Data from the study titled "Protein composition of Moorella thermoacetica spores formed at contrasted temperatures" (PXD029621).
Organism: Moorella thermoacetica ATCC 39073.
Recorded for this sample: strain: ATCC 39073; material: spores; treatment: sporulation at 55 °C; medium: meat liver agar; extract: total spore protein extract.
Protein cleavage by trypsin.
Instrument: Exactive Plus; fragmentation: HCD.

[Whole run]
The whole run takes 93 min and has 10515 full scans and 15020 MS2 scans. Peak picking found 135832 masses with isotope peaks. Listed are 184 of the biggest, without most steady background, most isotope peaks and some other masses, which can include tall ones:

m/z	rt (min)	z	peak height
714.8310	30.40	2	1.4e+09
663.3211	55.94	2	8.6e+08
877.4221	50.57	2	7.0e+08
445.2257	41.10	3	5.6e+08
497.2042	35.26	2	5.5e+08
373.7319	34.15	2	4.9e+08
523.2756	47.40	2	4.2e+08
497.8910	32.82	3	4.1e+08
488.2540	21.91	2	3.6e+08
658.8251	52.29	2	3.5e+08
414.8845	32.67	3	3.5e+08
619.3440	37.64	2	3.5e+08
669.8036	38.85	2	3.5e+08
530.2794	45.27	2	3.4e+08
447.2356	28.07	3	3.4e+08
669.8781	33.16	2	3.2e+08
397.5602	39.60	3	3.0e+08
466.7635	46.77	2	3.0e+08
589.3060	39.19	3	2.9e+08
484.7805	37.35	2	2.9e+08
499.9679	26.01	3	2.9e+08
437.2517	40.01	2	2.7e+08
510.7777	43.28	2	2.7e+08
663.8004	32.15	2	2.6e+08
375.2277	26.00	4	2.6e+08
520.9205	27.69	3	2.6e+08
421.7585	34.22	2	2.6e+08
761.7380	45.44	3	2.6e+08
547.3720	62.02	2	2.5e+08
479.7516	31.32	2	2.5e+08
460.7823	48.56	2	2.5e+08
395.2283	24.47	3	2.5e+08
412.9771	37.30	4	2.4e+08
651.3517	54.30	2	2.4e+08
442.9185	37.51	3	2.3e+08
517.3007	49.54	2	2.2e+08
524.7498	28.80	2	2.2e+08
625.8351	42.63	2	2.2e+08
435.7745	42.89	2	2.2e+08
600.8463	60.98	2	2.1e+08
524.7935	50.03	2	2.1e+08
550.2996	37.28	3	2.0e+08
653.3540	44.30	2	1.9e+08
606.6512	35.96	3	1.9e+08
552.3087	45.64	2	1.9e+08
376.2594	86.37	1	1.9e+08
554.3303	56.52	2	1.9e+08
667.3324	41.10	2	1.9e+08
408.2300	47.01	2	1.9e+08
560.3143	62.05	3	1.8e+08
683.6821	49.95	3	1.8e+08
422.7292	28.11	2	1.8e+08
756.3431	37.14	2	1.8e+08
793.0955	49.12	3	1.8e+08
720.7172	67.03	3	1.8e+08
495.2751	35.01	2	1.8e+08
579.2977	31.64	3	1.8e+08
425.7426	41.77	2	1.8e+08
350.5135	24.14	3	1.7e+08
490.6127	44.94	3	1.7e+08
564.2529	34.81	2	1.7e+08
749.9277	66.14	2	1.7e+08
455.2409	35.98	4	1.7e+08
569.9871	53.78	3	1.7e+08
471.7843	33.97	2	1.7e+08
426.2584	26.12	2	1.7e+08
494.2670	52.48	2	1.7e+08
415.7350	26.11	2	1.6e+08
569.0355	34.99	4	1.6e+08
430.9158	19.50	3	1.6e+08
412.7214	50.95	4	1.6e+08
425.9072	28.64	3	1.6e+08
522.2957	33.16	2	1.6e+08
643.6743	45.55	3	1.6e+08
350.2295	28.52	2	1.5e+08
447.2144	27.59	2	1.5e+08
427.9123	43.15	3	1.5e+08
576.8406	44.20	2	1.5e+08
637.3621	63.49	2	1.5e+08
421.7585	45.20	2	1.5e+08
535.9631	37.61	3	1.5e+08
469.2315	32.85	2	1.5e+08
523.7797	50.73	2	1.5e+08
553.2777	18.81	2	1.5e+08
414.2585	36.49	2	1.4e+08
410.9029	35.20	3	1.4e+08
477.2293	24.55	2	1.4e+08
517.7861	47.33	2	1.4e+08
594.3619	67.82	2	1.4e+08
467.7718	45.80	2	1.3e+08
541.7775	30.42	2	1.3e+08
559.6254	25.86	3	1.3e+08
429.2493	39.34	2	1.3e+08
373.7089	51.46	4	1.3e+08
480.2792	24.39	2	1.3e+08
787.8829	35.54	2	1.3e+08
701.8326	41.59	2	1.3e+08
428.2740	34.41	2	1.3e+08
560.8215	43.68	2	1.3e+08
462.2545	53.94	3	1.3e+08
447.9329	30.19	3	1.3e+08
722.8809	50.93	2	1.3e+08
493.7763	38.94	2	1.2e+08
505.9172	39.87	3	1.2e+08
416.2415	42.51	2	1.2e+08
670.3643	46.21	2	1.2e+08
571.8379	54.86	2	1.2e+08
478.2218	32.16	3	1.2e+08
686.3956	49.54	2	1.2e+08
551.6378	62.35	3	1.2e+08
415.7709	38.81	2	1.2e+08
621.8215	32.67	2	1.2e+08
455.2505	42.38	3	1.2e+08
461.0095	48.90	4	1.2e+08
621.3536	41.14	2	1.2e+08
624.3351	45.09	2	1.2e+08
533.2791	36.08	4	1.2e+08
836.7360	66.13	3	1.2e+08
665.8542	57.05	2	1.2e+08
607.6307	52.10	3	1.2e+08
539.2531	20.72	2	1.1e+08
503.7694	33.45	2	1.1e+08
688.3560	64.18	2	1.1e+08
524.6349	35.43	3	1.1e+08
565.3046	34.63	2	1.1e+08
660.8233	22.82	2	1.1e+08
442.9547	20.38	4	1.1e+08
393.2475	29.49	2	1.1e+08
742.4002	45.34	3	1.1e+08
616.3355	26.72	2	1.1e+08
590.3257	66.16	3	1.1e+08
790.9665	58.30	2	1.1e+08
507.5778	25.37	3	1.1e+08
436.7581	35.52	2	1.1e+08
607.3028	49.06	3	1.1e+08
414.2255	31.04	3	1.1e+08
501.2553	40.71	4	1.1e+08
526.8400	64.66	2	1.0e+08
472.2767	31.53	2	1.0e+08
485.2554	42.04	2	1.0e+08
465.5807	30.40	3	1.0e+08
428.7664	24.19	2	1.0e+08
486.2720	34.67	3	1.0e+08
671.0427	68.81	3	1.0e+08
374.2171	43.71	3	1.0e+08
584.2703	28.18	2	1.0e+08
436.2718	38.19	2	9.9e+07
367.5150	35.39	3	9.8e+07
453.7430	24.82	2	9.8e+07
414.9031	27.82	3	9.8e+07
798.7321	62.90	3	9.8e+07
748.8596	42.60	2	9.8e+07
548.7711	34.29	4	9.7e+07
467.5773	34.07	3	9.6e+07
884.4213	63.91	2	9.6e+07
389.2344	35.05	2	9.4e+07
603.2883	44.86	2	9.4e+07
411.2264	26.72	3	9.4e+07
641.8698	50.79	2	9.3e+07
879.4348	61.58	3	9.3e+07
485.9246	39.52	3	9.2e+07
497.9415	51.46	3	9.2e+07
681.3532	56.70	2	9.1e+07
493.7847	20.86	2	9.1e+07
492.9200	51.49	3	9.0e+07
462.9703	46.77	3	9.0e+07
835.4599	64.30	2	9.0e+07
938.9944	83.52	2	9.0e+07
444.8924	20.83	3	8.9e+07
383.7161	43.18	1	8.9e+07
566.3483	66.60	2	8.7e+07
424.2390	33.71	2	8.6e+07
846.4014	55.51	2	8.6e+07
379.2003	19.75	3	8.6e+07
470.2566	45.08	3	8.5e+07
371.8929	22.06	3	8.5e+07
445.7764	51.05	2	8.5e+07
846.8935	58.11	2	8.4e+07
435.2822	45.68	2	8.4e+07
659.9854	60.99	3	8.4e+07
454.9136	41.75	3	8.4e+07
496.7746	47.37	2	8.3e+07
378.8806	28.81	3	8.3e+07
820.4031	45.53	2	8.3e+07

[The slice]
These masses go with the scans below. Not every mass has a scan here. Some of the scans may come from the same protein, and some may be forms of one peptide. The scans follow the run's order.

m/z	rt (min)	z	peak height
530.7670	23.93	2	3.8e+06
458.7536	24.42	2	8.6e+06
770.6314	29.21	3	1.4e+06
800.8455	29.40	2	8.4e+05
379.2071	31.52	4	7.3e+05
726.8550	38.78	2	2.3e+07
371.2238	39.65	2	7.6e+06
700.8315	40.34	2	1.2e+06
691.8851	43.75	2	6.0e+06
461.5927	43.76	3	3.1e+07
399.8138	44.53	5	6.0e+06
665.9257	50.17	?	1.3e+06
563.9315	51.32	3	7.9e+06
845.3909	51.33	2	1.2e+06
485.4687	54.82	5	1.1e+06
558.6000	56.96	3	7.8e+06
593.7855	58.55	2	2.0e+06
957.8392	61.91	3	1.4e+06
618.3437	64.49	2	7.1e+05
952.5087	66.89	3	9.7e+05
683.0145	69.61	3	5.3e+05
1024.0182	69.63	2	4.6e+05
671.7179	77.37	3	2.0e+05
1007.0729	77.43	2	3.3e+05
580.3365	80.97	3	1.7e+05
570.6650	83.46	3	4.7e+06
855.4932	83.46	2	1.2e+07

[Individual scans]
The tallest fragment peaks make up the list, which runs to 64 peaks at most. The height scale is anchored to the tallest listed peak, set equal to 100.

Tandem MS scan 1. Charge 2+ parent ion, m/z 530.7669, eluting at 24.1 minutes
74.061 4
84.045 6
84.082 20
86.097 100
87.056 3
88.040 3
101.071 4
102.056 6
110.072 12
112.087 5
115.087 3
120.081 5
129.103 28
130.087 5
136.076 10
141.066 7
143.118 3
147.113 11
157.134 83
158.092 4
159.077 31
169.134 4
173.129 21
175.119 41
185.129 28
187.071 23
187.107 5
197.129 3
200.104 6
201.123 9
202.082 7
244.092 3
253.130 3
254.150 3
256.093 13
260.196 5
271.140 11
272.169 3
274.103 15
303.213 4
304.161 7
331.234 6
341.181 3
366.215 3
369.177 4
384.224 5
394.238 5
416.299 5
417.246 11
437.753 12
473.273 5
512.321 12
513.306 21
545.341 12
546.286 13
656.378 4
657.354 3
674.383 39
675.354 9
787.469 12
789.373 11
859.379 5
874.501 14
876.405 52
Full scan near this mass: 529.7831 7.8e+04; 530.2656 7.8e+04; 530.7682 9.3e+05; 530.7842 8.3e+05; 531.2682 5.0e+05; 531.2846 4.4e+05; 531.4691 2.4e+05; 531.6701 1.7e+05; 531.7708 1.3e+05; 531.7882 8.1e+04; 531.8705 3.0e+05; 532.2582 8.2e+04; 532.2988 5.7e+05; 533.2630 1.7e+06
Top hit: ALSNEEIER 0.99
What each peak is: 84.045 = E-H2O immonium, 86.097 = L/I immonium, 87.056 = N immonium, 102.056 = E immonium, 112.087 = R-NH3 immonium, 157.134 = a2, 158.092 = y1-NH3, 173.129 = int(LS-CO), 175.119 = y1, 185.129 = b2, 201.123 = int(LS), 202.082 = int(SN), 244.092 = int(NE), 254.150 = b3-H2O, 304.161 = y2, 369.177 = b4-NH3, 417.246 = y3, 546.286 = y4, 789.373 = y6, 859.379 = y7-NH3, 876.405 = y7
Likely co-fragmented peptide: DASIEEIKR, charge 2, m/z 530.79; its peaks: 187.071 = b2, 274.103 = b3, 303.213 = y2, 416.299 = y3, 545.341 = y4, 674.383 = y5, 787.469 = y6, 874.501 = y7

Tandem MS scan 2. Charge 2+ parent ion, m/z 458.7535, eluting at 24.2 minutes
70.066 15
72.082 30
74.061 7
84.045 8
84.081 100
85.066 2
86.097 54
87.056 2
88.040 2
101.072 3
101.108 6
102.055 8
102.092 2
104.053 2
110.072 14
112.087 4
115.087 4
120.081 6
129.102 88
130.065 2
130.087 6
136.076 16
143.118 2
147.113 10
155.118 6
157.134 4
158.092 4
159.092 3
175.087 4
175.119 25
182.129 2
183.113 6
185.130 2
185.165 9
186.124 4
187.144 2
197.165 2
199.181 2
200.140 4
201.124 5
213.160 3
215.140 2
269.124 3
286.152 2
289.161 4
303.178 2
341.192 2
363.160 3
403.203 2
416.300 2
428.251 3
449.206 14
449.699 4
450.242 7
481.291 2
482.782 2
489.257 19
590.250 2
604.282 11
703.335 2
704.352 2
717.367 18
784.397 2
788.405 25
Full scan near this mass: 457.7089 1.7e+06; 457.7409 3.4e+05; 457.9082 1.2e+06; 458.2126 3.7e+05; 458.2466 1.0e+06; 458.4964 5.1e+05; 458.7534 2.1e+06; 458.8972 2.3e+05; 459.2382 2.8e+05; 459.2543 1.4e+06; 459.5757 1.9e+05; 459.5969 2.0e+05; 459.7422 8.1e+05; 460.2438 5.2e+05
Top hit: KALDWQR 0.99
What each peak is: 84.045 = Q-NH3 immonium, 84.081 = K-NH3 immonium, 86.097 = L/I immonium, 88.040 = D immonium, 101.072 = Q immonium, 101.108 = a1, 112.087 = R-NH3 immonium, 158.092 = y1-NH3, 159.092 = W immonium, 175.119 = y1, 182.129 = b2-H2O, 183.113 = b2-NH3, 200.140 = b2, 286.152 = y2-NH3, 303.178 = y2, 428.251 = b4, 450.242 = p-NH3 2+, 489.257 = y3, 604.282 = y4, 717.367 = y5, 788.405 = y6

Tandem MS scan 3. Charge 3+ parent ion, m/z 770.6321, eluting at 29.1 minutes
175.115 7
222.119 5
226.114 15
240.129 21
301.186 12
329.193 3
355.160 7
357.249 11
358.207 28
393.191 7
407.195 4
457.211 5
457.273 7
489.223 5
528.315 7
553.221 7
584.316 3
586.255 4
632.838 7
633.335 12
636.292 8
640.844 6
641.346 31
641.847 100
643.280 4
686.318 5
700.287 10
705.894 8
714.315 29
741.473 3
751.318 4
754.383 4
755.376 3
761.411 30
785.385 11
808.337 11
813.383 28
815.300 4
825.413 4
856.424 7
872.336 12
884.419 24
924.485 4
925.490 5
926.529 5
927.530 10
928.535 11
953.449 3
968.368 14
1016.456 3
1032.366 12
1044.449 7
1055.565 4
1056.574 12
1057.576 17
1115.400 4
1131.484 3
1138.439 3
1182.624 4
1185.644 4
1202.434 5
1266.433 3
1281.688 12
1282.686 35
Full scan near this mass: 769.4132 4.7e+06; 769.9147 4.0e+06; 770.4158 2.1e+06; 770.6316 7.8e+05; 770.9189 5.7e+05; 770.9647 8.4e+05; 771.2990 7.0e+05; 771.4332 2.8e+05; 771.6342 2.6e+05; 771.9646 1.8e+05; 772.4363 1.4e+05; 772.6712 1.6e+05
Top hit: ARNDEGAVAC(cam)SM(ox)C(cam)GDFC(cam)AM(ox)R 0.99
What each peak is: 329.193 = y3-CH4SO, 393.191 = y3, 407.195 = b8 2+, 457.211 = b4, 489.223 = y4-CH4SO, 553.221 = y4, 586.255 = b5, 636.292 = y5-CH4SO, 643.280 = b6, 686.318 = a7, 700.287 = y5, 714.315 = b7, 751.318 = y6-CH4SO, 785.385 = a8, 808.337 = y7-CH4SO, 813.383 = b8, 856.424 = a9, 872.336 = y7, 884.419 = b9, 968.368 = y8-CH4SO, 1016.456 = a10, 1032.366 = y8, 1044.449 = b10, 1115.400 = y9-CH4SO, 1131.484 = b11, 1202.434 = y10-CH4SO, 1266.433 = y10
Likely co-fragmented peptide: EKPQEGEVIAVGPGK, charge 2, m/z 769.42; its peaks: 301.186 = y3, 358.207 = y4, 457.273 = y5, 528.315 = y6, 926.529 = y10, 1055.565 = y11

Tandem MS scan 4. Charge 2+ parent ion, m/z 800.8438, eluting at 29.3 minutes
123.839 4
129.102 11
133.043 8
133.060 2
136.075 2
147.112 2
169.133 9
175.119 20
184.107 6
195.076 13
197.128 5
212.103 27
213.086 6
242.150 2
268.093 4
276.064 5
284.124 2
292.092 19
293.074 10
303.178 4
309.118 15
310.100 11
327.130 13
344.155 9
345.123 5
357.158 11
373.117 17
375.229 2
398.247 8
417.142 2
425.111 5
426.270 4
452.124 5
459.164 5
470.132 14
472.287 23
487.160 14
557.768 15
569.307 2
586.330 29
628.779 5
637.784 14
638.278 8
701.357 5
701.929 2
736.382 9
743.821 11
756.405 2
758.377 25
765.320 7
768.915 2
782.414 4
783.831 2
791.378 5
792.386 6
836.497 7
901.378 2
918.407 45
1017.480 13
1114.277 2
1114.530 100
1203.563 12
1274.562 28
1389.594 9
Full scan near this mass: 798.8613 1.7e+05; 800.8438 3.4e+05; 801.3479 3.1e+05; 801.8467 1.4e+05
Top hit: NPDC(cam)PVC(cam)GDNPSIR 0.99
What each peak is: 133.043 = C(cam) immonium, 169.133 = int(PV-CO), 175.119 = y1, 184.107 = a2, 195.076 = b2-NH3, 197.128 = int(PV), 212.103 = b2, 213.086 = int(PD), 276.064 = int(DC(cam)), 309.118 = b3-H2O, 310.100 = b3-NH3, 327.130 = b3, 357.158 = int(C(cam)PV), 373.117 = int(PDC(cam)), 459.164 = a4, 470.132 = b4-NH3, 472.287 = y4, 487.160 = b4, 557.768 = y10 2+, 569.307 = y5-NH3, 586.330 = y5, 628.779 = y11-H2O 2+, 637.784 = y11 2+, 701.357 = y6, 743.821 = y13 2+, 758.377 = y7, 901.378 = y8-NH3, 918.407 = y8, 1017.480 = y9, 1114.530 = y10, 1274.562 = y11, 1389.594 = y12

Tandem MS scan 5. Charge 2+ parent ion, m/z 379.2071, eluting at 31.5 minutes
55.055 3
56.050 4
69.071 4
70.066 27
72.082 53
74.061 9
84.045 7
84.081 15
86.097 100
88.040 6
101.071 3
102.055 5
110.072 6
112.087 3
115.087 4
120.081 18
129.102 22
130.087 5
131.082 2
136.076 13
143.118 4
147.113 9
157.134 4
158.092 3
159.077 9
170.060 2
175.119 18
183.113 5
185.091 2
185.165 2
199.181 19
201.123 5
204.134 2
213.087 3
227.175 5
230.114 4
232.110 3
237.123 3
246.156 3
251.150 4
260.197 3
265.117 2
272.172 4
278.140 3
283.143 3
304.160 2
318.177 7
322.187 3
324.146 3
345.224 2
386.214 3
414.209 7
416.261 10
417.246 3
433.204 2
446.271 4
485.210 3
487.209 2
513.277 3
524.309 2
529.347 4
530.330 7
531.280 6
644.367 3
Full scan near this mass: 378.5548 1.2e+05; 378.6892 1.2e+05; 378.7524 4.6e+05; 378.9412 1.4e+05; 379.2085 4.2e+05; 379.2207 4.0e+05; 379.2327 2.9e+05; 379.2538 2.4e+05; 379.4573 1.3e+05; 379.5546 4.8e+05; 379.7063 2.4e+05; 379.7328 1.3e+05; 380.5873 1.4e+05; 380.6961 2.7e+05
Top hit: unidentified

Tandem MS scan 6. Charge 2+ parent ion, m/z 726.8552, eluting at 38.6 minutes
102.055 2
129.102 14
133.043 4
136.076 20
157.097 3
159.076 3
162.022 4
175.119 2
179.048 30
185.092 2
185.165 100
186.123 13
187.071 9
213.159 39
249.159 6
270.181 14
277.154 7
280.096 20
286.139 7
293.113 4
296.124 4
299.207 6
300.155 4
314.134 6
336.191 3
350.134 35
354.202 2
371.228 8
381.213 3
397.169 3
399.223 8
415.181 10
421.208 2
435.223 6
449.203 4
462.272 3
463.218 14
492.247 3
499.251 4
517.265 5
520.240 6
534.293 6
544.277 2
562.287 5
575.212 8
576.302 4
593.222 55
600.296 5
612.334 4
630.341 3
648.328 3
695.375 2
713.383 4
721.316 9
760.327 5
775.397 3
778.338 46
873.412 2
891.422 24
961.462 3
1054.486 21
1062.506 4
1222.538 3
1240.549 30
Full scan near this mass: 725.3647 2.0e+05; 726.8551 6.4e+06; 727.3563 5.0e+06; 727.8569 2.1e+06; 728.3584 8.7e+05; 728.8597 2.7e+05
Top hit: LVGEYLGKPSETC(cam) 0.99
What each peak is: 102.055 = E immonium, 129.102 = int(VG-CO), 133.043 = C(cam) immonium, 136.076 = Y immonium, 157.097 = int(VG), 159.076 = int(GE-CO), 179.048 = y1, 185.092 = int(PS), 185.165 = a2, 186.123 = int(GK), 187.071 = int(GE), 213.159 = b2, 249.159 = int(YL-CO), 270.181 = b3, 277.154 = int(YL), 280.096 = y2, 286.139 = int(VGE), 293.113 = int(EY), 296.124 = int(PSE-H2O), 299.207 = int(LGK), 314.134 = int(PSE), 350.134 = int(GEY), 371.228 = a4, 381.213 = b4-H2O, 399.223 = b4, 415.181 = int(PSET), 449.203 = int(VGEY), 462.272 = int(YLGK), 463.218 = int(GEYL), 534.293 = a5, 544.277 = b5-H2O, 562.287 = b5, 575.212 = y5-H2O, 593.222 = y5, 721.316 = y6, 760.327 = y7-H2O, 778.338 = y7, 873.412 = y8-H2O, 891.422 = y8, 1054.486 = y9, 1222.538 = y11-H2O, 1240.549 = y11

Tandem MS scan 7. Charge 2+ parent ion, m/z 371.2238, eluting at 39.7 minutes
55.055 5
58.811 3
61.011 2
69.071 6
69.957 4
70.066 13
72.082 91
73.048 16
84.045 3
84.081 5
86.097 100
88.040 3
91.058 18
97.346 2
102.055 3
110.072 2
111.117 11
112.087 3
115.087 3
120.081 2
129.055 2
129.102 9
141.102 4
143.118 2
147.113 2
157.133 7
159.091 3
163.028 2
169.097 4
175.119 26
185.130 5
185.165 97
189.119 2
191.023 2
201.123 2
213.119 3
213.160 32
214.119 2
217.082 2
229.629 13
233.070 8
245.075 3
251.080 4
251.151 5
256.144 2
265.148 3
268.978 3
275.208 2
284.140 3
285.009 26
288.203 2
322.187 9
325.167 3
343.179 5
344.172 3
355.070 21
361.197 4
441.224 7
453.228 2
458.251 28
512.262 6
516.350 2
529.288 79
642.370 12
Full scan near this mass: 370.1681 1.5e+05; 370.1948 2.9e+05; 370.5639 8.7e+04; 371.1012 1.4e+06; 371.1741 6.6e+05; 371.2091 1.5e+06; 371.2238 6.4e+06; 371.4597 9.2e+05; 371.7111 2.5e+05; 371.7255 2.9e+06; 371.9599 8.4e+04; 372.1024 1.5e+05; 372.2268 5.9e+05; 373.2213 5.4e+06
Top hit: not identified

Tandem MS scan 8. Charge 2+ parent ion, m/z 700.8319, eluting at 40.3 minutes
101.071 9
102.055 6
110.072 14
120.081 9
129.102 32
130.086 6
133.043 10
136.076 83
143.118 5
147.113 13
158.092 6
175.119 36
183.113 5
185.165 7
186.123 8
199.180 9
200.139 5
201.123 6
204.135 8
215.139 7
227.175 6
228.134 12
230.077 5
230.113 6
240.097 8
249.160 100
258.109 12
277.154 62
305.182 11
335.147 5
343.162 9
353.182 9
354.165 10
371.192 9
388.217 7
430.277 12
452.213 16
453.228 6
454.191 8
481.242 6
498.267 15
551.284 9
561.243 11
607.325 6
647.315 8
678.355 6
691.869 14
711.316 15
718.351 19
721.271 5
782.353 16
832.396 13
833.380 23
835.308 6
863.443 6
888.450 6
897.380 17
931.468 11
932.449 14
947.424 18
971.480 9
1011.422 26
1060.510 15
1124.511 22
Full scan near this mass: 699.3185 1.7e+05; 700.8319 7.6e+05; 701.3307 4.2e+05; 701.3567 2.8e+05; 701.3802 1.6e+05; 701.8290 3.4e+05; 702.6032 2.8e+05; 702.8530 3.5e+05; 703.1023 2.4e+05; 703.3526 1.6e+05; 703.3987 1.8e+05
Top hit: YLLNDAC(cam)VM(ox)TGK 0.99
What each peak is: 129.102 = y1-H2O, 130.086 = y1-NH3, 133.043 = C(cam) immonium, 136.076 = Y immonium, 147.113 = y1, 186.123 = y2-H2O, 199.180 = int(LL-CO), 200.139 = int(LN-CO), 204.135 = y2, 227.175 = int(LL), 228.134 = int(LN), 230.077 = int(ND), 249.160 = a2, 277.154 = b2, 305.182 = y3, 343.162 = int(LND), 388.217 = y4-CH4SO, 452.213 = y4, 551.284 = y5, 647.315 = y6-CH4SO, 711.316 = y6, 718.351 = y7-CH4SO, 782.353 = y7, 833.380 = y8-CH4SO, 897.380 = y8, 947.424 = y9-CH4SO, 1011.422 = y9, 1060.510 = y10-CH4SO, 1124.511 = y10

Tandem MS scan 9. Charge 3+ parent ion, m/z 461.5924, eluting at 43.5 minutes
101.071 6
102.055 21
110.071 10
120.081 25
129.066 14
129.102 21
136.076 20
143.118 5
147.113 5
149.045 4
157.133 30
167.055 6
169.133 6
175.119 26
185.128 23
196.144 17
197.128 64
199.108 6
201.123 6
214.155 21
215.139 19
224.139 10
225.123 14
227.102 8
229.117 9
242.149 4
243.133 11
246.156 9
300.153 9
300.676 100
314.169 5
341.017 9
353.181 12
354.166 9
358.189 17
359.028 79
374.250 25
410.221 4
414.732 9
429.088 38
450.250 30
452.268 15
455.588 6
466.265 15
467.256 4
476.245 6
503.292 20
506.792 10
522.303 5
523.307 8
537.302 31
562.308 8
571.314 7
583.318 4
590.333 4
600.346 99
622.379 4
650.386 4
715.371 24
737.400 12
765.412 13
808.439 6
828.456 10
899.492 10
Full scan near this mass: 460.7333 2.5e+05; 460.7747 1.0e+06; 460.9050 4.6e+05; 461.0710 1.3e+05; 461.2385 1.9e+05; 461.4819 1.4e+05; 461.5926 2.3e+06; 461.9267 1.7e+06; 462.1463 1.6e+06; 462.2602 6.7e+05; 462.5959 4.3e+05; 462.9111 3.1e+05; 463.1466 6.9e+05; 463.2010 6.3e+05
Top hit: QIELALDPEKAR 0.99
What each peak is: 101.071 = a1, 102.055 = E immonium, 157.133 = int(LA-CO), 175.119 = y1, 185.128 = int(LA), 199.108 = int(PE-CO), 201.123 = int(LD-CO), 214.155 = a2, 215.139 = int(IE-CO), 224.139 = b2-H2O, 225.123 = b2-NH3, 227.102 = int(PE), 229.117 = int(LD), 242.149 = b2, 243.133 = int(IE), 246.156 = y2, 300.153 = int(ALD), 300.676 = y5 2+, 314.169 = int(ELA), 353.181 = b3-H2O, 354.166 = b3-NH3, 358.189 = y6 2+, 374.250 = y3, 414.732 = y7 2+, 450.250 = y8 2+, 455.588 = p-H2O 3+, 466.265 = b4-H2O, 503.292 = y4, 506.792 = y9 2+, 537.302 = b5-H2O, 562.308 = y10-H2O 2+, 571.314 = y10 2+, 583.318 = y5-NH3, 600.346 = y5, 650.386 = b6-H2O, 715.371 = y6, 765.412 = b7-H2O, 828.456 = y7, 899.492 = y8

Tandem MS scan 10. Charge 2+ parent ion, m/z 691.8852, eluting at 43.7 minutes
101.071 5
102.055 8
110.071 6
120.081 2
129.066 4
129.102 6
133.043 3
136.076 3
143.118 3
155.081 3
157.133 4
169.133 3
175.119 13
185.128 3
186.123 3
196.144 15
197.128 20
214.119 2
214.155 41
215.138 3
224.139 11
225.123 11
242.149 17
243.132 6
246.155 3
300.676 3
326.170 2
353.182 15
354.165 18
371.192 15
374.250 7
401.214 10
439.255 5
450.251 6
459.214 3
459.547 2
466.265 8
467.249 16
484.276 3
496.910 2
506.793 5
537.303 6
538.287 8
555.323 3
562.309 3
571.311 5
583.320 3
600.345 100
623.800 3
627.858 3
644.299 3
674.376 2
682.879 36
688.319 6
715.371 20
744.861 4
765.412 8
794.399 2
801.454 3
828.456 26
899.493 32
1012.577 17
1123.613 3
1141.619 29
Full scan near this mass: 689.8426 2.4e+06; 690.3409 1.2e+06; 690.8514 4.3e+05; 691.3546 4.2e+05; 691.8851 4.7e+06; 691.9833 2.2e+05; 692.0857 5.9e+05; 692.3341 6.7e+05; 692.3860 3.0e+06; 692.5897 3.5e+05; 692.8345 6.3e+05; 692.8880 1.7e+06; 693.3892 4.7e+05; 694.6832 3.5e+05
The same neutral mass as scan 9, at another charge and at about the same time. Shared peaks include scan 9's y3, y5, y6, y7, y8, y8 2+, y9 2+ and y10 2+.
Top hit: QIELALDPEKAR 0.99
What each peak is: 101.071 = a1, 102.055 = E immonium, 157.133 = int(LA-CO), 175.119 = y1, 185.128 = int(LA), 214.155 = a2, 215.138 = int(IE-CO), 224.139 = b2-H2O, 225.123 = b2-NH3, 242.149 = b2, 243.132 = int(IE), 246.155 = y2, 326.170 = int(LDP), 353.182 = b3-H2O, 354.165 = b3-NH3, 371.192 = b3, 374.250 = y3, 450.251 = y8 2+, 466.265 = b4-H2O, 467.249 = b4-NH3, 484.276 = b4, 506.793 = y9 2+, 537.303 = b5-H2O, 538.287 = b5-NH3, 562.309 = y10-H2O 2+, 571.311 = y10 2+, 583.320 = y5-NH3, 600.345 = y5, 627.858 = y11 2+, 682.879 = p-H2O 2+, 715.371 = y6, 765.412 = b7-H2O, 828.456 = y7, 899.493 = y8, 1012.577 = y9, 1123.613 = y10-H2O, 1141.619 = y10

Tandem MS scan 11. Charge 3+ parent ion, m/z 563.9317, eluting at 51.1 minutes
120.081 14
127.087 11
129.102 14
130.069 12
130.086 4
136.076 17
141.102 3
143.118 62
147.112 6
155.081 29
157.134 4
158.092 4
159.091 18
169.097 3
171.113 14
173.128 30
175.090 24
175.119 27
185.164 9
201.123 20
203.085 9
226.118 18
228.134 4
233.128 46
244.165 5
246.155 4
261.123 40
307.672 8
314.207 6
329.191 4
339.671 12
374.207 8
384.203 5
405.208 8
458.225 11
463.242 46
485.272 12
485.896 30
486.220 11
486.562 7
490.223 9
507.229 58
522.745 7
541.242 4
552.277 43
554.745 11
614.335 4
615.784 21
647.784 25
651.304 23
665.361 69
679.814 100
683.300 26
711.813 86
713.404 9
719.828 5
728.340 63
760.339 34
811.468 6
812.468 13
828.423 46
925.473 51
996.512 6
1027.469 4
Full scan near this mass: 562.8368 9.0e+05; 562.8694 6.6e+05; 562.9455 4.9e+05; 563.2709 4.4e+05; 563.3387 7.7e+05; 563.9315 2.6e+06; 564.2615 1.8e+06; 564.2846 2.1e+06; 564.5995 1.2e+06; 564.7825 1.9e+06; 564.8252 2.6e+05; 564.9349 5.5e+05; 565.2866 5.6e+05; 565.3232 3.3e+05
Top hit: GLPGAWEWDREM(ox)AR 0.99
What each peak is: 143.118 = a2, 158.092 = y1-NH3, 159.091 = W immonium, 171.113 = b2, 175.119 = y1, 226.118 = int(PGA), 246.155 = y2, 307.672 = y5-CH4SO 2+, 329.191 = y3-CH4SO, 339.671 = y5 2+, 458.225 = y7-CH4SO 2+, 490.223 = y7 2+, 507.229 = y12 3+, 522.745 = y8-CH4SO 2+, 541.242 = int(PGAWE), 554.745 = y8 2+, 614.335 = y5-CH4SO, 615.784 = y9-CH4SO 2+, 647.784 = y9 2+, 651.304 = y10-CH4SO 2+, 679.814 = y11-CH4SO 2+, 683.300 = y10 2+, 711.813 = y11 2+, 728.340 = y12-CH4SO 2+, 760.339 = y12 2+

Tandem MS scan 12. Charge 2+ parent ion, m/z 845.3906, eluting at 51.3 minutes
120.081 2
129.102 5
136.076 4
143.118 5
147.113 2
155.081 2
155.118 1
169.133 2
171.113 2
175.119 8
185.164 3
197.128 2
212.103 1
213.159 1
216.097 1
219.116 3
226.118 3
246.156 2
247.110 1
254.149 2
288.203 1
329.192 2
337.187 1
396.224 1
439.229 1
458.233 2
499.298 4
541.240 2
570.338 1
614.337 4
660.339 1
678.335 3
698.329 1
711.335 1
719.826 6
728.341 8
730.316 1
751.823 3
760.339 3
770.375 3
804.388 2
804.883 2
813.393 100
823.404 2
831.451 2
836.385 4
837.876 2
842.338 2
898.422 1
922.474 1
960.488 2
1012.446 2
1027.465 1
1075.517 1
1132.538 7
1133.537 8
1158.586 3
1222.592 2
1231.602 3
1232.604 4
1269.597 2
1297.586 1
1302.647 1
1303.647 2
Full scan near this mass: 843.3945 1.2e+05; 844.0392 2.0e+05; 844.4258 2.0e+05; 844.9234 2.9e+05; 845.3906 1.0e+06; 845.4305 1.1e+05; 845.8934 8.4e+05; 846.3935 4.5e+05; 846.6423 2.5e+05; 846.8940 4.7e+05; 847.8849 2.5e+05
Same neutral mass as scan 11, at another charge and at about the same time. The peaks in common include scan 11's b2, y1, y2 and y12 2+.
Top hit: GLPGAWEWDREM(ox)AR 0.90
What each peak is: 143.118 = a2, 171.113 = b2, 175.119 = y1, 246.156 = y2, 329.192 = y3-CH4SO, 396.224 = b5, 458.233 = y4-CH4SO, 614.337 = y5-CH4SO, 678.335 = y5, 728.341 = y12-CH4SO 2+, 751.823 = y12-NH3 2+, 760.339 = y12 2+, 813.393 = p-CH4SO 2+, 836.385 = p-H2O 2+, 1012.446 = b9, 1269.597 = a11, 1297.586 = b11

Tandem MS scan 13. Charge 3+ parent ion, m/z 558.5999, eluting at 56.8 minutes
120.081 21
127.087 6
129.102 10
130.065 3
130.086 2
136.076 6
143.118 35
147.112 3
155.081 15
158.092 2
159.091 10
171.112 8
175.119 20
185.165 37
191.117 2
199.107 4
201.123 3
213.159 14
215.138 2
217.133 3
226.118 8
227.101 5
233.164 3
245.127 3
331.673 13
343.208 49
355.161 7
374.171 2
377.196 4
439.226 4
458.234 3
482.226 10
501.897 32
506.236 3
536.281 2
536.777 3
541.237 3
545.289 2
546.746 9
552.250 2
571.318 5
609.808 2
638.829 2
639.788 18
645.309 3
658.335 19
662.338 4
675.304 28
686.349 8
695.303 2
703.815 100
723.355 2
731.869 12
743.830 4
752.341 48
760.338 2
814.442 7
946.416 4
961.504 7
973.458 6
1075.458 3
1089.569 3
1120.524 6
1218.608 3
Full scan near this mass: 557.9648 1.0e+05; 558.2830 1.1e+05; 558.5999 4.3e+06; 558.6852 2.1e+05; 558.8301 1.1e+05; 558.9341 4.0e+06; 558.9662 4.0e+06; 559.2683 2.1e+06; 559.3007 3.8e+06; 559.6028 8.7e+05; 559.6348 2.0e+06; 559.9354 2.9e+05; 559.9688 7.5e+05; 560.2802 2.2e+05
Against scan 12, this peptide measures about 15.99 Da lighter. Shared peaks include scan 12's b2 and y1. Shifted by that mass, divided by the ion's charge: that scan's y5 to 662.338, y12 2+ to 752.341.
Top hit: GLPGAWEWDREMAR 0.99
What each peak is: 127.087 = int(PG-CO), 143.118 = a2, 155.081 = int(PG), 158.092 = y1-NH3, 159.091 = W immonium, 171.112 = b2, 175.119 = y1, 226.118 = int(PGA), 331.673 = y5 2+, 377.196 = y3, 482.226 = y7 2+, 501.897 = y12 3+, 506.236 = y4, 541.237 = int(PGAWE), 546.746 = y8 2+, 639.788 = y9 2+, 645.309 = y5-NH3, 662.338 = y5, 675.304 = y10 2+, 695.303 = y11-NH3 2+, 703.815 = y11 2+, 743.830 = y12-NH3 2+, 752.341 = y12 2+, 760.338 = y6-NH3, 946.416 = y7-NH3, 1075.458 = y8-NH3

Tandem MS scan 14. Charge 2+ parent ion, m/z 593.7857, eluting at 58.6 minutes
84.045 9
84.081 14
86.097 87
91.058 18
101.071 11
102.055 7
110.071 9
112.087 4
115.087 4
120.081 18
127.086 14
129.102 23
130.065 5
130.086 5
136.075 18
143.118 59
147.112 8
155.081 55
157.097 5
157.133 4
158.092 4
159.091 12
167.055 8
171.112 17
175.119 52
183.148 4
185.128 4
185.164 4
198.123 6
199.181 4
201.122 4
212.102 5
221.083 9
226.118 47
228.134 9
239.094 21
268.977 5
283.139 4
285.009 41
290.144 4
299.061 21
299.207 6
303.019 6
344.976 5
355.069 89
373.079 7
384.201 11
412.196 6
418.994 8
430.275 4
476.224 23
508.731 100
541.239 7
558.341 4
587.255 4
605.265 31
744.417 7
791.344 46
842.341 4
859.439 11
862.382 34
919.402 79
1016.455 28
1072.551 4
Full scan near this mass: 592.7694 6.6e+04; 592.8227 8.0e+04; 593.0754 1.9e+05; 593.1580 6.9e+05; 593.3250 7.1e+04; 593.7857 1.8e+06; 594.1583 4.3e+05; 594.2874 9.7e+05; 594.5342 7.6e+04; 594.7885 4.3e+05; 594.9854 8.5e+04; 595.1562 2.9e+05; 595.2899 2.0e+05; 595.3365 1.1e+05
Against scan 13, this peptide measures about 487.22 Da lighter. The peaks in common include scan 13's b2 and y1. Shifted by that mass, divided by the ion's charge: scan 13's y12 2+ to 508.731 (y8 2+ here).
Top hit: GLPGAWEWDR 0.99
What each peak is: 84.045 = E-H2O immonium, 86.097 = L/I immonium, 102.055 = E immonium, 112.087 = R-NH3 immonium, 127.086 = int(PG-CO), 143.118 = a2, 155.081 = int(PG), 158.092 = y1-NH3, 159.091 = W immonium, 171.112 = b2, 175.119 = y1, 226.118 = int(PGA), 290.144 = y2, 412.196 = int(PGAW), 476.224 = y3, 508.731 = y8 2+, 541.239 = int(PGAWE), 587.255 = y4-H2O, 605.265 = y4, 791.344 = y5, 862.382 = y6, 919.402 = y7, 1016.455 = y8

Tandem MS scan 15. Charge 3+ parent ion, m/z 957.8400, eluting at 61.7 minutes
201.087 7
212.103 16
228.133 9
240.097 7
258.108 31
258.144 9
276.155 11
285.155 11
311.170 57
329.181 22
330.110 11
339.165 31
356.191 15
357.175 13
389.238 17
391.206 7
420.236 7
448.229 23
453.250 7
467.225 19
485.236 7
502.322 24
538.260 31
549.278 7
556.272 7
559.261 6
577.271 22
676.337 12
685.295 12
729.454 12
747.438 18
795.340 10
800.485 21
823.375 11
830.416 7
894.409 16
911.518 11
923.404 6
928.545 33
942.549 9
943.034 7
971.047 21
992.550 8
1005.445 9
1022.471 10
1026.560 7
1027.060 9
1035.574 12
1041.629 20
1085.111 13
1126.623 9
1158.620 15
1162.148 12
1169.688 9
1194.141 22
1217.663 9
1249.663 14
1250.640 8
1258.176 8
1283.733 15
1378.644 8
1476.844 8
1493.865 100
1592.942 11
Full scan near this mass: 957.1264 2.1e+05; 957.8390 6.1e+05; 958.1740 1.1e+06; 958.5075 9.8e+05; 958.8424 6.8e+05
Top hit: EAGVQAM(ox)VEGPGHVPLNQIQANILLEK 0.99
What each peak is: 201.087 = b2, 212.103 = int(GPG), 228.133 = int(VQ), 240.097 = b3-H2O, 258.108 = b3, 258.144 = y2-H2O, 276.155 = y2, 285.155 = int(GVQ), 329.181 = a4, 339.165 = b4-H2O, 356.191 = int(LNQ), 357.175 = b4, 389.238 = y3, 391.206 = int(PGHV), 467.225 = b5-H2O, 485.236 = b5, 502.322 = y4, 538.260 = b6-H2O, 556.272 = b6, 685.295 = b7-H2O, 729.454 = y6, 747.438 = y13 2+, 800.485 = y7, 911.518 = y8-NH3, 928.545 = y8, 942.549 = y17 2+, 971.047 = y18 2+, 1026.560 = y19-H2O 2+, 1027.060 = y19-NH3 2+, 1035.574 = y19 2+, 1041.629 = y9, 1085.111 = y20 2+, 1126.623 = y21-CH4SO 2+, 1158.620 = y21 2+, 1162.148 = y22-CH4SO 2+, 1169.688 = y10, 1194.141 = y22 2+, 1249.663 = y23-NH3 2+, 1258.176 = y23 2+, 1283.733 = y11, 1378.644 = b14, 1476.844 = y13-NH3, 1493.865 = y13, 1592.942 = y14

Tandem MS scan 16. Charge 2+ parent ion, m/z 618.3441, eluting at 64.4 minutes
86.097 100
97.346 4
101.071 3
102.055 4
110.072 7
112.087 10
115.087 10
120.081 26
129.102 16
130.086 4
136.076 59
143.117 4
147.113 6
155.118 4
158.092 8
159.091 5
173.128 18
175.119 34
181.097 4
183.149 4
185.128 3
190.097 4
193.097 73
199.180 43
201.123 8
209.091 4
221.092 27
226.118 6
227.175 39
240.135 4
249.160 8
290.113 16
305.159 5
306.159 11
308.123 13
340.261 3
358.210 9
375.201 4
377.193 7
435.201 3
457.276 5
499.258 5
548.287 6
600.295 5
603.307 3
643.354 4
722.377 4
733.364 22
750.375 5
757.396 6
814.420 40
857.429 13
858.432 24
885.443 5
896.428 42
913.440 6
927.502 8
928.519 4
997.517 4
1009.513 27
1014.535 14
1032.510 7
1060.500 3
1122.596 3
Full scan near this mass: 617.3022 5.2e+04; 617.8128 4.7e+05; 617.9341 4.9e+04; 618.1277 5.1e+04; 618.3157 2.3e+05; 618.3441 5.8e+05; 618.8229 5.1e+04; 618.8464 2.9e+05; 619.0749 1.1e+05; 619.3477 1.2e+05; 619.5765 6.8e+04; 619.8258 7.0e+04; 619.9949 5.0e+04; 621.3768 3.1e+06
Top hit: LLIYNALEMR 0.99
What each peak is: 86.097 = L/I immonium, 102.055 = E immonium, 112.087 = R-NH3 immonium, 136.076 = Y immonium, 158.092 = y1-NH3, 175.119 = y1, 185.128 = int(AL), 199.180 = a2, 227.175 = b2, 306.159 = y2, 340.261 = b3, 435.201 = y3, 548.287 = y4, 733.364 = y6, 896.428 = y7, 1009.513 = y8, 1122.596 = y9

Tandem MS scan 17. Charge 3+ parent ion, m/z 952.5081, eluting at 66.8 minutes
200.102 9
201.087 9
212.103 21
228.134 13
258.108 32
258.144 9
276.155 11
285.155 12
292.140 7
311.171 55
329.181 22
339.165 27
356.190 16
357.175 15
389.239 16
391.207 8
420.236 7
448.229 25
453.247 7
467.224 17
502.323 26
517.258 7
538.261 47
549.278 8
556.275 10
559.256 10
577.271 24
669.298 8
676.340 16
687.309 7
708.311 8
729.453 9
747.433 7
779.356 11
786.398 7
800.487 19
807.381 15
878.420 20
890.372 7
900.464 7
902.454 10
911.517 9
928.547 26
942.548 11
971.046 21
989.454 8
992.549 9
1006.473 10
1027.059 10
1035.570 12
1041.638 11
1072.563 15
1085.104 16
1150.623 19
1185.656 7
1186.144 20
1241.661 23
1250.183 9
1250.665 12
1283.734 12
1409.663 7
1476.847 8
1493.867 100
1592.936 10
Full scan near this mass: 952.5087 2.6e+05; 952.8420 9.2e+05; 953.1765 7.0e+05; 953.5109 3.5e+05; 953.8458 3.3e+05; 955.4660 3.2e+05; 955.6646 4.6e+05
Against scan 15, this peptide measures about 16.00 Da lighter. Shared peaks include scan 15's y9, y11, y13, y13 2+, y14, y18 2+, y19 2+ and y20 2+. Shifted by that mass, divided by the ion's charge: scan 15's y21 2+ to 1150.623, y22 2+ to 1186.144, y23 2+ to 1250.183.
Top hit: EAGVQAMVEGPGHVPLNQIQANILLEK 0.99
What each peak is: 200.102 = int(QA), 201.087 = b2, 212.103 = int(GPG), 228.134 = int(VQ), 258.108 = b3, 258.144 = y2-H2O, 276.155 = y2, 285.155 = int(GVQ), 292.140 = int(PGH), 329.181 = a4, 339.165 = b4-H2O, 356.190 = int(LNQ), 357.175 = b4, 389.239 = y3, 391.207 = int(PGHV), 453.247 = int(PLNQ), 467.224 = b5-H2O, 502.323 = y4, 538.261 = b6-H2O, 556.275 = b6, 669.298 = b7-H2O, 687.309 = b7, 729.453 = y6, 747.433 = y13 2+, 800.487 = y7, 911.517 = y8-NH3, 928.547 = y8, 971.046 = y18 2+, 1027.059 = y19-NH3 2+, 1035.570 = y19 2+, 1041.638 = y9, 1085.104 = y20 2+, 1150.623 = y21 2+, 1186.144 = y22 2+, 1241.661 = y23-NH3 2+, 1250.183 = y23 2+, 1283.734 = y11, 1476.847 = y13-NH3, 1493.867 = y13, 1592.936 = y14

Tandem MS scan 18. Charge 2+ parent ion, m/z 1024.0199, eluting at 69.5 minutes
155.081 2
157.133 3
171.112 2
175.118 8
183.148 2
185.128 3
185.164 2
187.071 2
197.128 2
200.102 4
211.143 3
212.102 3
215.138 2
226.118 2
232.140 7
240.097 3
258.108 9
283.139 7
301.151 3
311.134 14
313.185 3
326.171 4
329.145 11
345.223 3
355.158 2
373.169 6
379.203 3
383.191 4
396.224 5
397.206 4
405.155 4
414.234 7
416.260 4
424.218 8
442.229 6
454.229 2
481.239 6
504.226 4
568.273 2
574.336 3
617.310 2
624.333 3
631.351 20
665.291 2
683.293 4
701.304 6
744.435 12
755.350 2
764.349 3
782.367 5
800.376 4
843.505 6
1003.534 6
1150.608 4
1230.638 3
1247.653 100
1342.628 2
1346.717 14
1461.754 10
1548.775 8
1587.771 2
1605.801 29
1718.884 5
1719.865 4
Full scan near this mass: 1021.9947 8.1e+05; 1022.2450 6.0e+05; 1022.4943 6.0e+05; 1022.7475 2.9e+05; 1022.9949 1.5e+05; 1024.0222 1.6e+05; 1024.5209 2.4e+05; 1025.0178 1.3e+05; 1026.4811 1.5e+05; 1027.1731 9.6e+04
Top hit: EGAALGSDVPFC(cam)VIGGTALGR 0.99
What each peak is: 157.133 = int(AL-CO), 171.112 = int(LG), 175.118 = y1, 185.128 = int(AL), 187.071 = b2, 197.128 = int(VP), 200.102 = int(GAA), 232.140 = y2, 240.097 = b3-H2O, 258.108 = b3, 301.151 = a4, 311.134 = b4-H2O, 313.185 = int(GAAL), 329.145 = b4, 345.223 = y3, 373.169 = int(LGSD), 405.155 = int(PFC(cam)), 414.234 = a5, 416.260 = y4, 424.218 = b5-H2O, 442.229 = b5, 481.239 = b6-H2O, 504.226 = int(VPFC(cam)), 568.273 = b7-H2O, 574.336 = y6, 617.310 = int(PFC(cam)VI), 624.333 = y12 2+, 631.351 = y7, 683.293 = b8-H2O, 701.304 = b8, 744.435 = y8, 782.367 = b9-H2O, 800.376 = b9, 843.505 = y9, 1003.534 = y10, 1150.608 = y11, 1230.638 = y12-NH3, 1247.653 = y12, 1346.717 = y13, 1461.754 = y14, 1548.775 = y15, 1605.801 = y16, 1718.884 = y17

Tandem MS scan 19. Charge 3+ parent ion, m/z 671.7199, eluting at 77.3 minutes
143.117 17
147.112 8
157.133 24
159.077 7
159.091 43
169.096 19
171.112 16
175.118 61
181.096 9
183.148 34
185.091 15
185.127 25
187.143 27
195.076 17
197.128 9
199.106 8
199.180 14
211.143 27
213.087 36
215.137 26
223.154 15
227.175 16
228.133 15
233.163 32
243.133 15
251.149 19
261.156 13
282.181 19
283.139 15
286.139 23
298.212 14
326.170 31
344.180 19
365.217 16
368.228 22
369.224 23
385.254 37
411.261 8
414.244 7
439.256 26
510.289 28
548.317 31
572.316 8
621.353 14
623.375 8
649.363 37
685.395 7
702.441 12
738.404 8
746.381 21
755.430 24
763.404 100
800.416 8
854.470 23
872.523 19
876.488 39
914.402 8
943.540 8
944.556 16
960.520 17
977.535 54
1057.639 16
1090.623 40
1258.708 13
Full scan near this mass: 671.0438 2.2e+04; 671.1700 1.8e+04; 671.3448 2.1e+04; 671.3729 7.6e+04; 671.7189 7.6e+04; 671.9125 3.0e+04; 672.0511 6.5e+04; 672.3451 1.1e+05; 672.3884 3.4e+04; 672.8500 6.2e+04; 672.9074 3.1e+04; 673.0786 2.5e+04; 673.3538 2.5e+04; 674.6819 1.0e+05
Top hit: ETLLALNPALTINTYPLR 0.99
What each peak is: 157.133 = int(LA-CO), 169.096 = int(PA), 175.118 = y1, 183.148 = int(PL-CO), 185.127 = int(LA), 187.143 = int(TL-CO), 197.128 = int(TL-H2O), 199.180 = int(LL-CO), 211.143 = int(PL), 213.087 = b2-H2O, 215.137 = int(TL), 227.175 = int(LL), 228.133 = int(LN), 282.181 = int(PAL), 283.139 = int(NPA), 298.212 = int(LLA), 326.170 = b3-H2O, 344.180 = b3, 368.228 = y3-NH3, 385.254 = y3, 439.256 = b4-H2O, 510.289 = b5-H2O, 548.317 = y4, 623.375 = b6-H2O, 649.363 = y5, 738.404 = b7-NH3, 746.381 = y6-NH3, 755.430 = b7, 763.404 = y6, 876.488 = y7, 977.535 = y8, 1090.623 = y9, 1258.708 = y11

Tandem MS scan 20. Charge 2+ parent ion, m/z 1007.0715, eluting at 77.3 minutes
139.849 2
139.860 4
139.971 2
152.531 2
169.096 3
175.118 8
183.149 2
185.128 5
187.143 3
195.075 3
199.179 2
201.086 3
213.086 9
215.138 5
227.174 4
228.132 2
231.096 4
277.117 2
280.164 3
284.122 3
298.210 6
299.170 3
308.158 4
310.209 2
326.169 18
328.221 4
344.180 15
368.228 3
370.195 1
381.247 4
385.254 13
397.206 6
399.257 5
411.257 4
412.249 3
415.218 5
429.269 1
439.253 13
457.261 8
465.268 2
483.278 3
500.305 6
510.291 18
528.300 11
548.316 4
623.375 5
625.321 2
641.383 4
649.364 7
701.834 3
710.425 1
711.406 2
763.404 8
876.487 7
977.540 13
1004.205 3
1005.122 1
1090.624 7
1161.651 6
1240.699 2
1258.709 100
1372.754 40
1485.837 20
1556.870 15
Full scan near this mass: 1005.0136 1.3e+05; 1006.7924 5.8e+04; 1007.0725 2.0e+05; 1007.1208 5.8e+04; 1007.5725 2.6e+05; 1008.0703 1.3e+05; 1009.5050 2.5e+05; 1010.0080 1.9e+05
The same neutral mass as scan 19, in a different charge state and at about the same time. The peaks in common include that scan's y3, y4, y5, y6, y7, y8, y9 and y11.
Top hit: ETLLALNPALTINTYPLR 0.99
What each peak is: 169.096 = int(PA), 175.118 = y1, 185.128 = int(LA), 187.143 = int(TL-CO), 199.179 = int(LL-CO), 213.086 = b2-H2O, 215.138 = int(TL), 227.174 = int(LL), 228.132 = int(LN), 231.096 = b2, 298.210 = int(LLA), 299.170 = int(ALN), 310.209 = int(TLL-H2O), 326.169 = b3-H2O, 328.221 = int(TLL), 344.180 = b3, 368.228 = y3-NH3, 385.254 = y3, 399.257 = int(TLLA), 429.269 = a4, 439.253 = b4-H2O, 457.261 = b4, 500.305 = a5, 510.291 = b5-H2O, 528.300 = b5, 548.316 = y4, 623.375 = b6-H2O, 641.383 = b6, 649.364 = y5, 763.404 = y6, 876.487 = y7, 977.540 = y8, 1090.624 = y9, 1161.651 = y10, 1240.699 = y11-H2O, 1258.709 = y11, 1372.754 = y12, 1485.837 = y13, 1556.870 = y14

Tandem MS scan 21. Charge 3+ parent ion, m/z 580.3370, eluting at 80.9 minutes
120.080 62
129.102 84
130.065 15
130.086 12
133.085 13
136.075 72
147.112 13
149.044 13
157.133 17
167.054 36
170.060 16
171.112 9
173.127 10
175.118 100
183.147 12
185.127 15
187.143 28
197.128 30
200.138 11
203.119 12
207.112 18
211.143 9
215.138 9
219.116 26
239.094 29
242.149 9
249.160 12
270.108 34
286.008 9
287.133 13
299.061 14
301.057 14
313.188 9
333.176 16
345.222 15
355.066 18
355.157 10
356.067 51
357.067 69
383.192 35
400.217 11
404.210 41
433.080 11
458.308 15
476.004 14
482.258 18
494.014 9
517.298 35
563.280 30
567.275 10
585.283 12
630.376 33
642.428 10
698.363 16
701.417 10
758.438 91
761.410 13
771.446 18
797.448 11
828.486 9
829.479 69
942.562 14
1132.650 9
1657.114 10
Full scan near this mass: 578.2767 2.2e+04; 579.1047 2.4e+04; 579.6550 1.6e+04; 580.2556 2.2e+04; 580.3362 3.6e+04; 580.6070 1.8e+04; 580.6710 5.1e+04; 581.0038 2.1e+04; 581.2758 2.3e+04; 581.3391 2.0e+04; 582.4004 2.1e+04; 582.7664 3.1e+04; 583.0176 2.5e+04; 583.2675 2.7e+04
Top hit: ITTPGDLVLAGALLAGEK 0.99
What each peak is: 129.102 = y1-H2O, 130.086 = y1-NH3, 147.112 = y1, 187.143 = a2, 197.128 = b2-H2O, 215.138 = b2, 242.149 = int(LAG), 270.108 = int(PGD), 313.188 = int(LAGA), 333.176 = y3, 383.192 = int(PGDL), 404.210 = y4, 482.258 = int(PGDLV), 517.298 = y5, 567.275 = b6-H2O, 585.283 = b6, 630.376 = y6, 698.363 = b7, 701.417 = y7, 758.438 = y8, 797.448 = b8, 829.479 = y9, 942.562 = y10

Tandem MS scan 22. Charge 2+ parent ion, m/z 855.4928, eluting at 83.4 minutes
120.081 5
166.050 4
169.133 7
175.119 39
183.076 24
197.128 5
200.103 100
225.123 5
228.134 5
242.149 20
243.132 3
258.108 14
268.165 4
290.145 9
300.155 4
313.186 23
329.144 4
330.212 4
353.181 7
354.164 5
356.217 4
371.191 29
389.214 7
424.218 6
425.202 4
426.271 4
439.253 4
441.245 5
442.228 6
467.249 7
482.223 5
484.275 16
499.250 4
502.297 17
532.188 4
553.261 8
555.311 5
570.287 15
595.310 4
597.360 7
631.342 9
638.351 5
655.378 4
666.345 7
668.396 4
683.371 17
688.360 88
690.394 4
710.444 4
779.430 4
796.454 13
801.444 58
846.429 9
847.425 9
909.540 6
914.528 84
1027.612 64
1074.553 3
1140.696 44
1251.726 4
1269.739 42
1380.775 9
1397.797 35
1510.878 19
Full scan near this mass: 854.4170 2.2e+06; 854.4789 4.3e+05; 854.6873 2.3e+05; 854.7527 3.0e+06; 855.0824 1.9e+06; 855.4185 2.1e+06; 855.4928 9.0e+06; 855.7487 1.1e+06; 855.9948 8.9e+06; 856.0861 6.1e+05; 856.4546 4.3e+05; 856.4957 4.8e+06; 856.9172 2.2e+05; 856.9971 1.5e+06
Top hit: AQIQELIILGELVDR 0.99
What each peak is: 175.119 = y1, 183.076 = b2-NH3, 200.103 = b2, 225.123 = int(EL-H2O), 242.149 = int(QI), 243.132 = int(EL), 258.108 = int(QE), 290.145 = y2, 300.155 = int(LGE), 313.186 = b3, 353.181 = int(IQE-H2O), 356.217 = int(ELI), 371.191 = int(IQE), 389.214 = y3, 424.218 = b4-NH3, 441.245 = b4, 484.275 = int(IQEL), 499.250 = int(QIQE), 502.297 = y4, 553.261 = b5-NH3, 570.287 = b5, 631.342 = y5, 655.378 = a6, 666.345 = b6-NH3, 683.371 = b6, 688.360 = y6, 690.394 = y12-H2O 2+, 779.430 = b7-NH3, 796.454 = b7, 801.444 = y7, 909.540 = b8, 914.528 = y8, 1027.612 = y9, 1140.696 = y10, 1251.726 = y11-H2O, 1269.739 = y11, 1380.775 = y12-NH3, 1397.797 = y12, 1510.878 = y13

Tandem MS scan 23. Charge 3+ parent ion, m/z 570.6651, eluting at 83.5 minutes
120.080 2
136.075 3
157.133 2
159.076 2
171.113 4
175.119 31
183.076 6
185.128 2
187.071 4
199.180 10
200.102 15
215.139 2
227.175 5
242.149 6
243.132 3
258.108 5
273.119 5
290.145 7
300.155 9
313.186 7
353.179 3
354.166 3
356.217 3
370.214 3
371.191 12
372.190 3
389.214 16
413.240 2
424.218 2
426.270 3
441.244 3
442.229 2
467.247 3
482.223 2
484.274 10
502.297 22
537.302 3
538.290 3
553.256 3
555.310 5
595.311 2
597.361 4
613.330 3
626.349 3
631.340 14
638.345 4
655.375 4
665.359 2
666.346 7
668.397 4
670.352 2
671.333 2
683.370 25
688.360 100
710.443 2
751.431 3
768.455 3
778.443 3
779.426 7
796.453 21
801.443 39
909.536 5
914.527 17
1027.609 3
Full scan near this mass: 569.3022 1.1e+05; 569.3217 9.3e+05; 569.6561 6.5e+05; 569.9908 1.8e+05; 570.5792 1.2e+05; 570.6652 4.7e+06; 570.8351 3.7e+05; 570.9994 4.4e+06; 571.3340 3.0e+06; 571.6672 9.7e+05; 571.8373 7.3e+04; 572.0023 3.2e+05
The same neutral mass as scan 22, in a different charge state and at about the same time. Recurring here: scan 22's y2, y3, y4, y5, y6, y7, y8 and y9.
Top hit: AQIQELIILGELVDR 0.99
What each peak is: 159.076 = int(GE-CO), 171.113 = int(LG), 175.119 = y1, 183.076 = b2-NH3, 187.071 = int(GE), 199.180 = int(LI-CO), 200.102 = b2, 215.139 = int(EL-CO), 227.175 = int(LI), 242.149 = int(QI), 243.132 = int(EL), 258.108 = int(QE), 273.119 = y2-NH3, 290.145 = y2, 300.155 = int(LGE), 313.186 = b3, 353.179 = int(IQE-H2O), 356.217 = int(ELI), 371.191 = int(IQE), 372.190 = y3-NH3, 389.214 = y3, 413.240 = int(ILGE), 424.218 = b4-NH3, 441.244 = b4, 484.274 = int(IQEL), 502.297 = y4, 553.256 = b5-NH3, 613.330 = y5-H2O, 631.340 = y5, 655.375 = a6, 665.359 = b6-H2O, 666.346 = b6-NH3, 670.352 = y6-H2O, 671.333 = y6-NH3, 683.370 = b6, 688.360 = y6, 768.455 = a7, 778.443 = b7-H2O, 779.426 = b7-NH3, 796.453 = b7, 801.443 = y7, 909.536 = b8, 914.527 = y8, 1027.609 = y9

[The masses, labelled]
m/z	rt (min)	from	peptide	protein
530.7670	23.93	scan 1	ALSNEEIER	UBA/THIF-type NAD/FAD binding fold protein (Q2RH21)
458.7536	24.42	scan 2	KALDWQR	thiC
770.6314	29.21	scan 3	ARNDEGAVAC(cam)SM(ox)C(cam)GDFC(cam)AM(ox)R	thiC
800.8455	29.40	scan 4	NPDC(cam)PVC(cam)GDNPSIR	UBA/THIF-type NAD/FAD binding fold protein (Q2RH21)
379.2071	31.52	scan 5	unknown	-
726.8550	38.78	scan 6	LVGEYLGKPSETC(cam)	thiC
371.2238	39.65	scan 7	unknown	-
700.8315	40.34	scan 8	YLLNDAC(cam)VM(ox)TGK	UBA/THIF-type NAD/FAD binding fold protein (Q2RH21)
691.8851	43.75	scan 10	QIELALDPEKAR	thiC
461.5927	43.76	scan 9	QIELALDPEKAR	thiC
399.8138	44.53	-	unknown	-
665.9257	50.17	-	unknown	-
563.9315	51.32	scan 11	GLPGAWEWDREM(ox)AR	thiC
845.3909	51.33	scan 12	GLPGAWEWDREM(ox)AR	thiC
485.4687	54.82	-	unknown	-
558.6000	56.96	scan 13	GLPGAWEWDREMAR	thiC
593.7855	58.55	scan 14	GLPGAWEWDR	thiC
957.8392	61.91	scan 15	EAGVQAM(ox)VEGPGHVPLNQIQANILLEK	thiC
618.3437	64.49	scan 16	LLIYNALEMR	UBA/THIF-type NAD/FAD binding fold protein (Q2RH21)
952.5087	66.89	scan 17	EAGVQAMVEGPGHVPLNQIQANILLEK	thiC
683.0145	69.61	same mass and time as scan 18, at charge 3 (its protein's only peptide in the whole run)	EGAALGSDVPFC(cam)VIGGTALGR	ispE (rests on one peptide)
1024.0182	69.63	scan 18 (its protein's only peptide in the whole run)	EGAALGSDVPFC(cam)VIGGTALGR	ispE (rests on one peptide)
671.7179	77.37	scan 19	ETLLALNPALTINTYPLR	UBA/THIF-type NAD/FAD binding fold protein (Q2RH21)
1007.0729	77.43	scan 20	ETLLALNPALTINTYPLR	UBA/THIF-type NAD/FAD binding fold protein (Q2RH21)
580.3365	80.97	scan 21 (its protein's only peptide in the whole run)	ITTPGDLVLAGALLAGEK	ispD (rests on one peptide)
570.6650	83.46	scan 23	AQIQELIILGELVDR	thiC
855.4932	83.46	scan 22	AQIQELIILGELVDR	thiC

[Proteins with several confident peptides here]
- Scans 1, 4, 8, 16, 19 and 20: 5 peptides of UBA/THIF-type NAD/FAD binding fold protein (Moth_1970, Q2RH21). These scans cover residues 2-10, 91-108, 135-146, 223-232 and 241-254 of its 269 residues.
- Scans 2, 3, 6, 9, 10, 11, 12, 13, 14, 15, 17, 22 and 23: 8 peptides of Phosphomethylpyrimidine synthase (thiC, Q2RIM5). These scans cover residues 240-254, 257-283, 361-374, 377-395 and 400-432 of its 432 residues.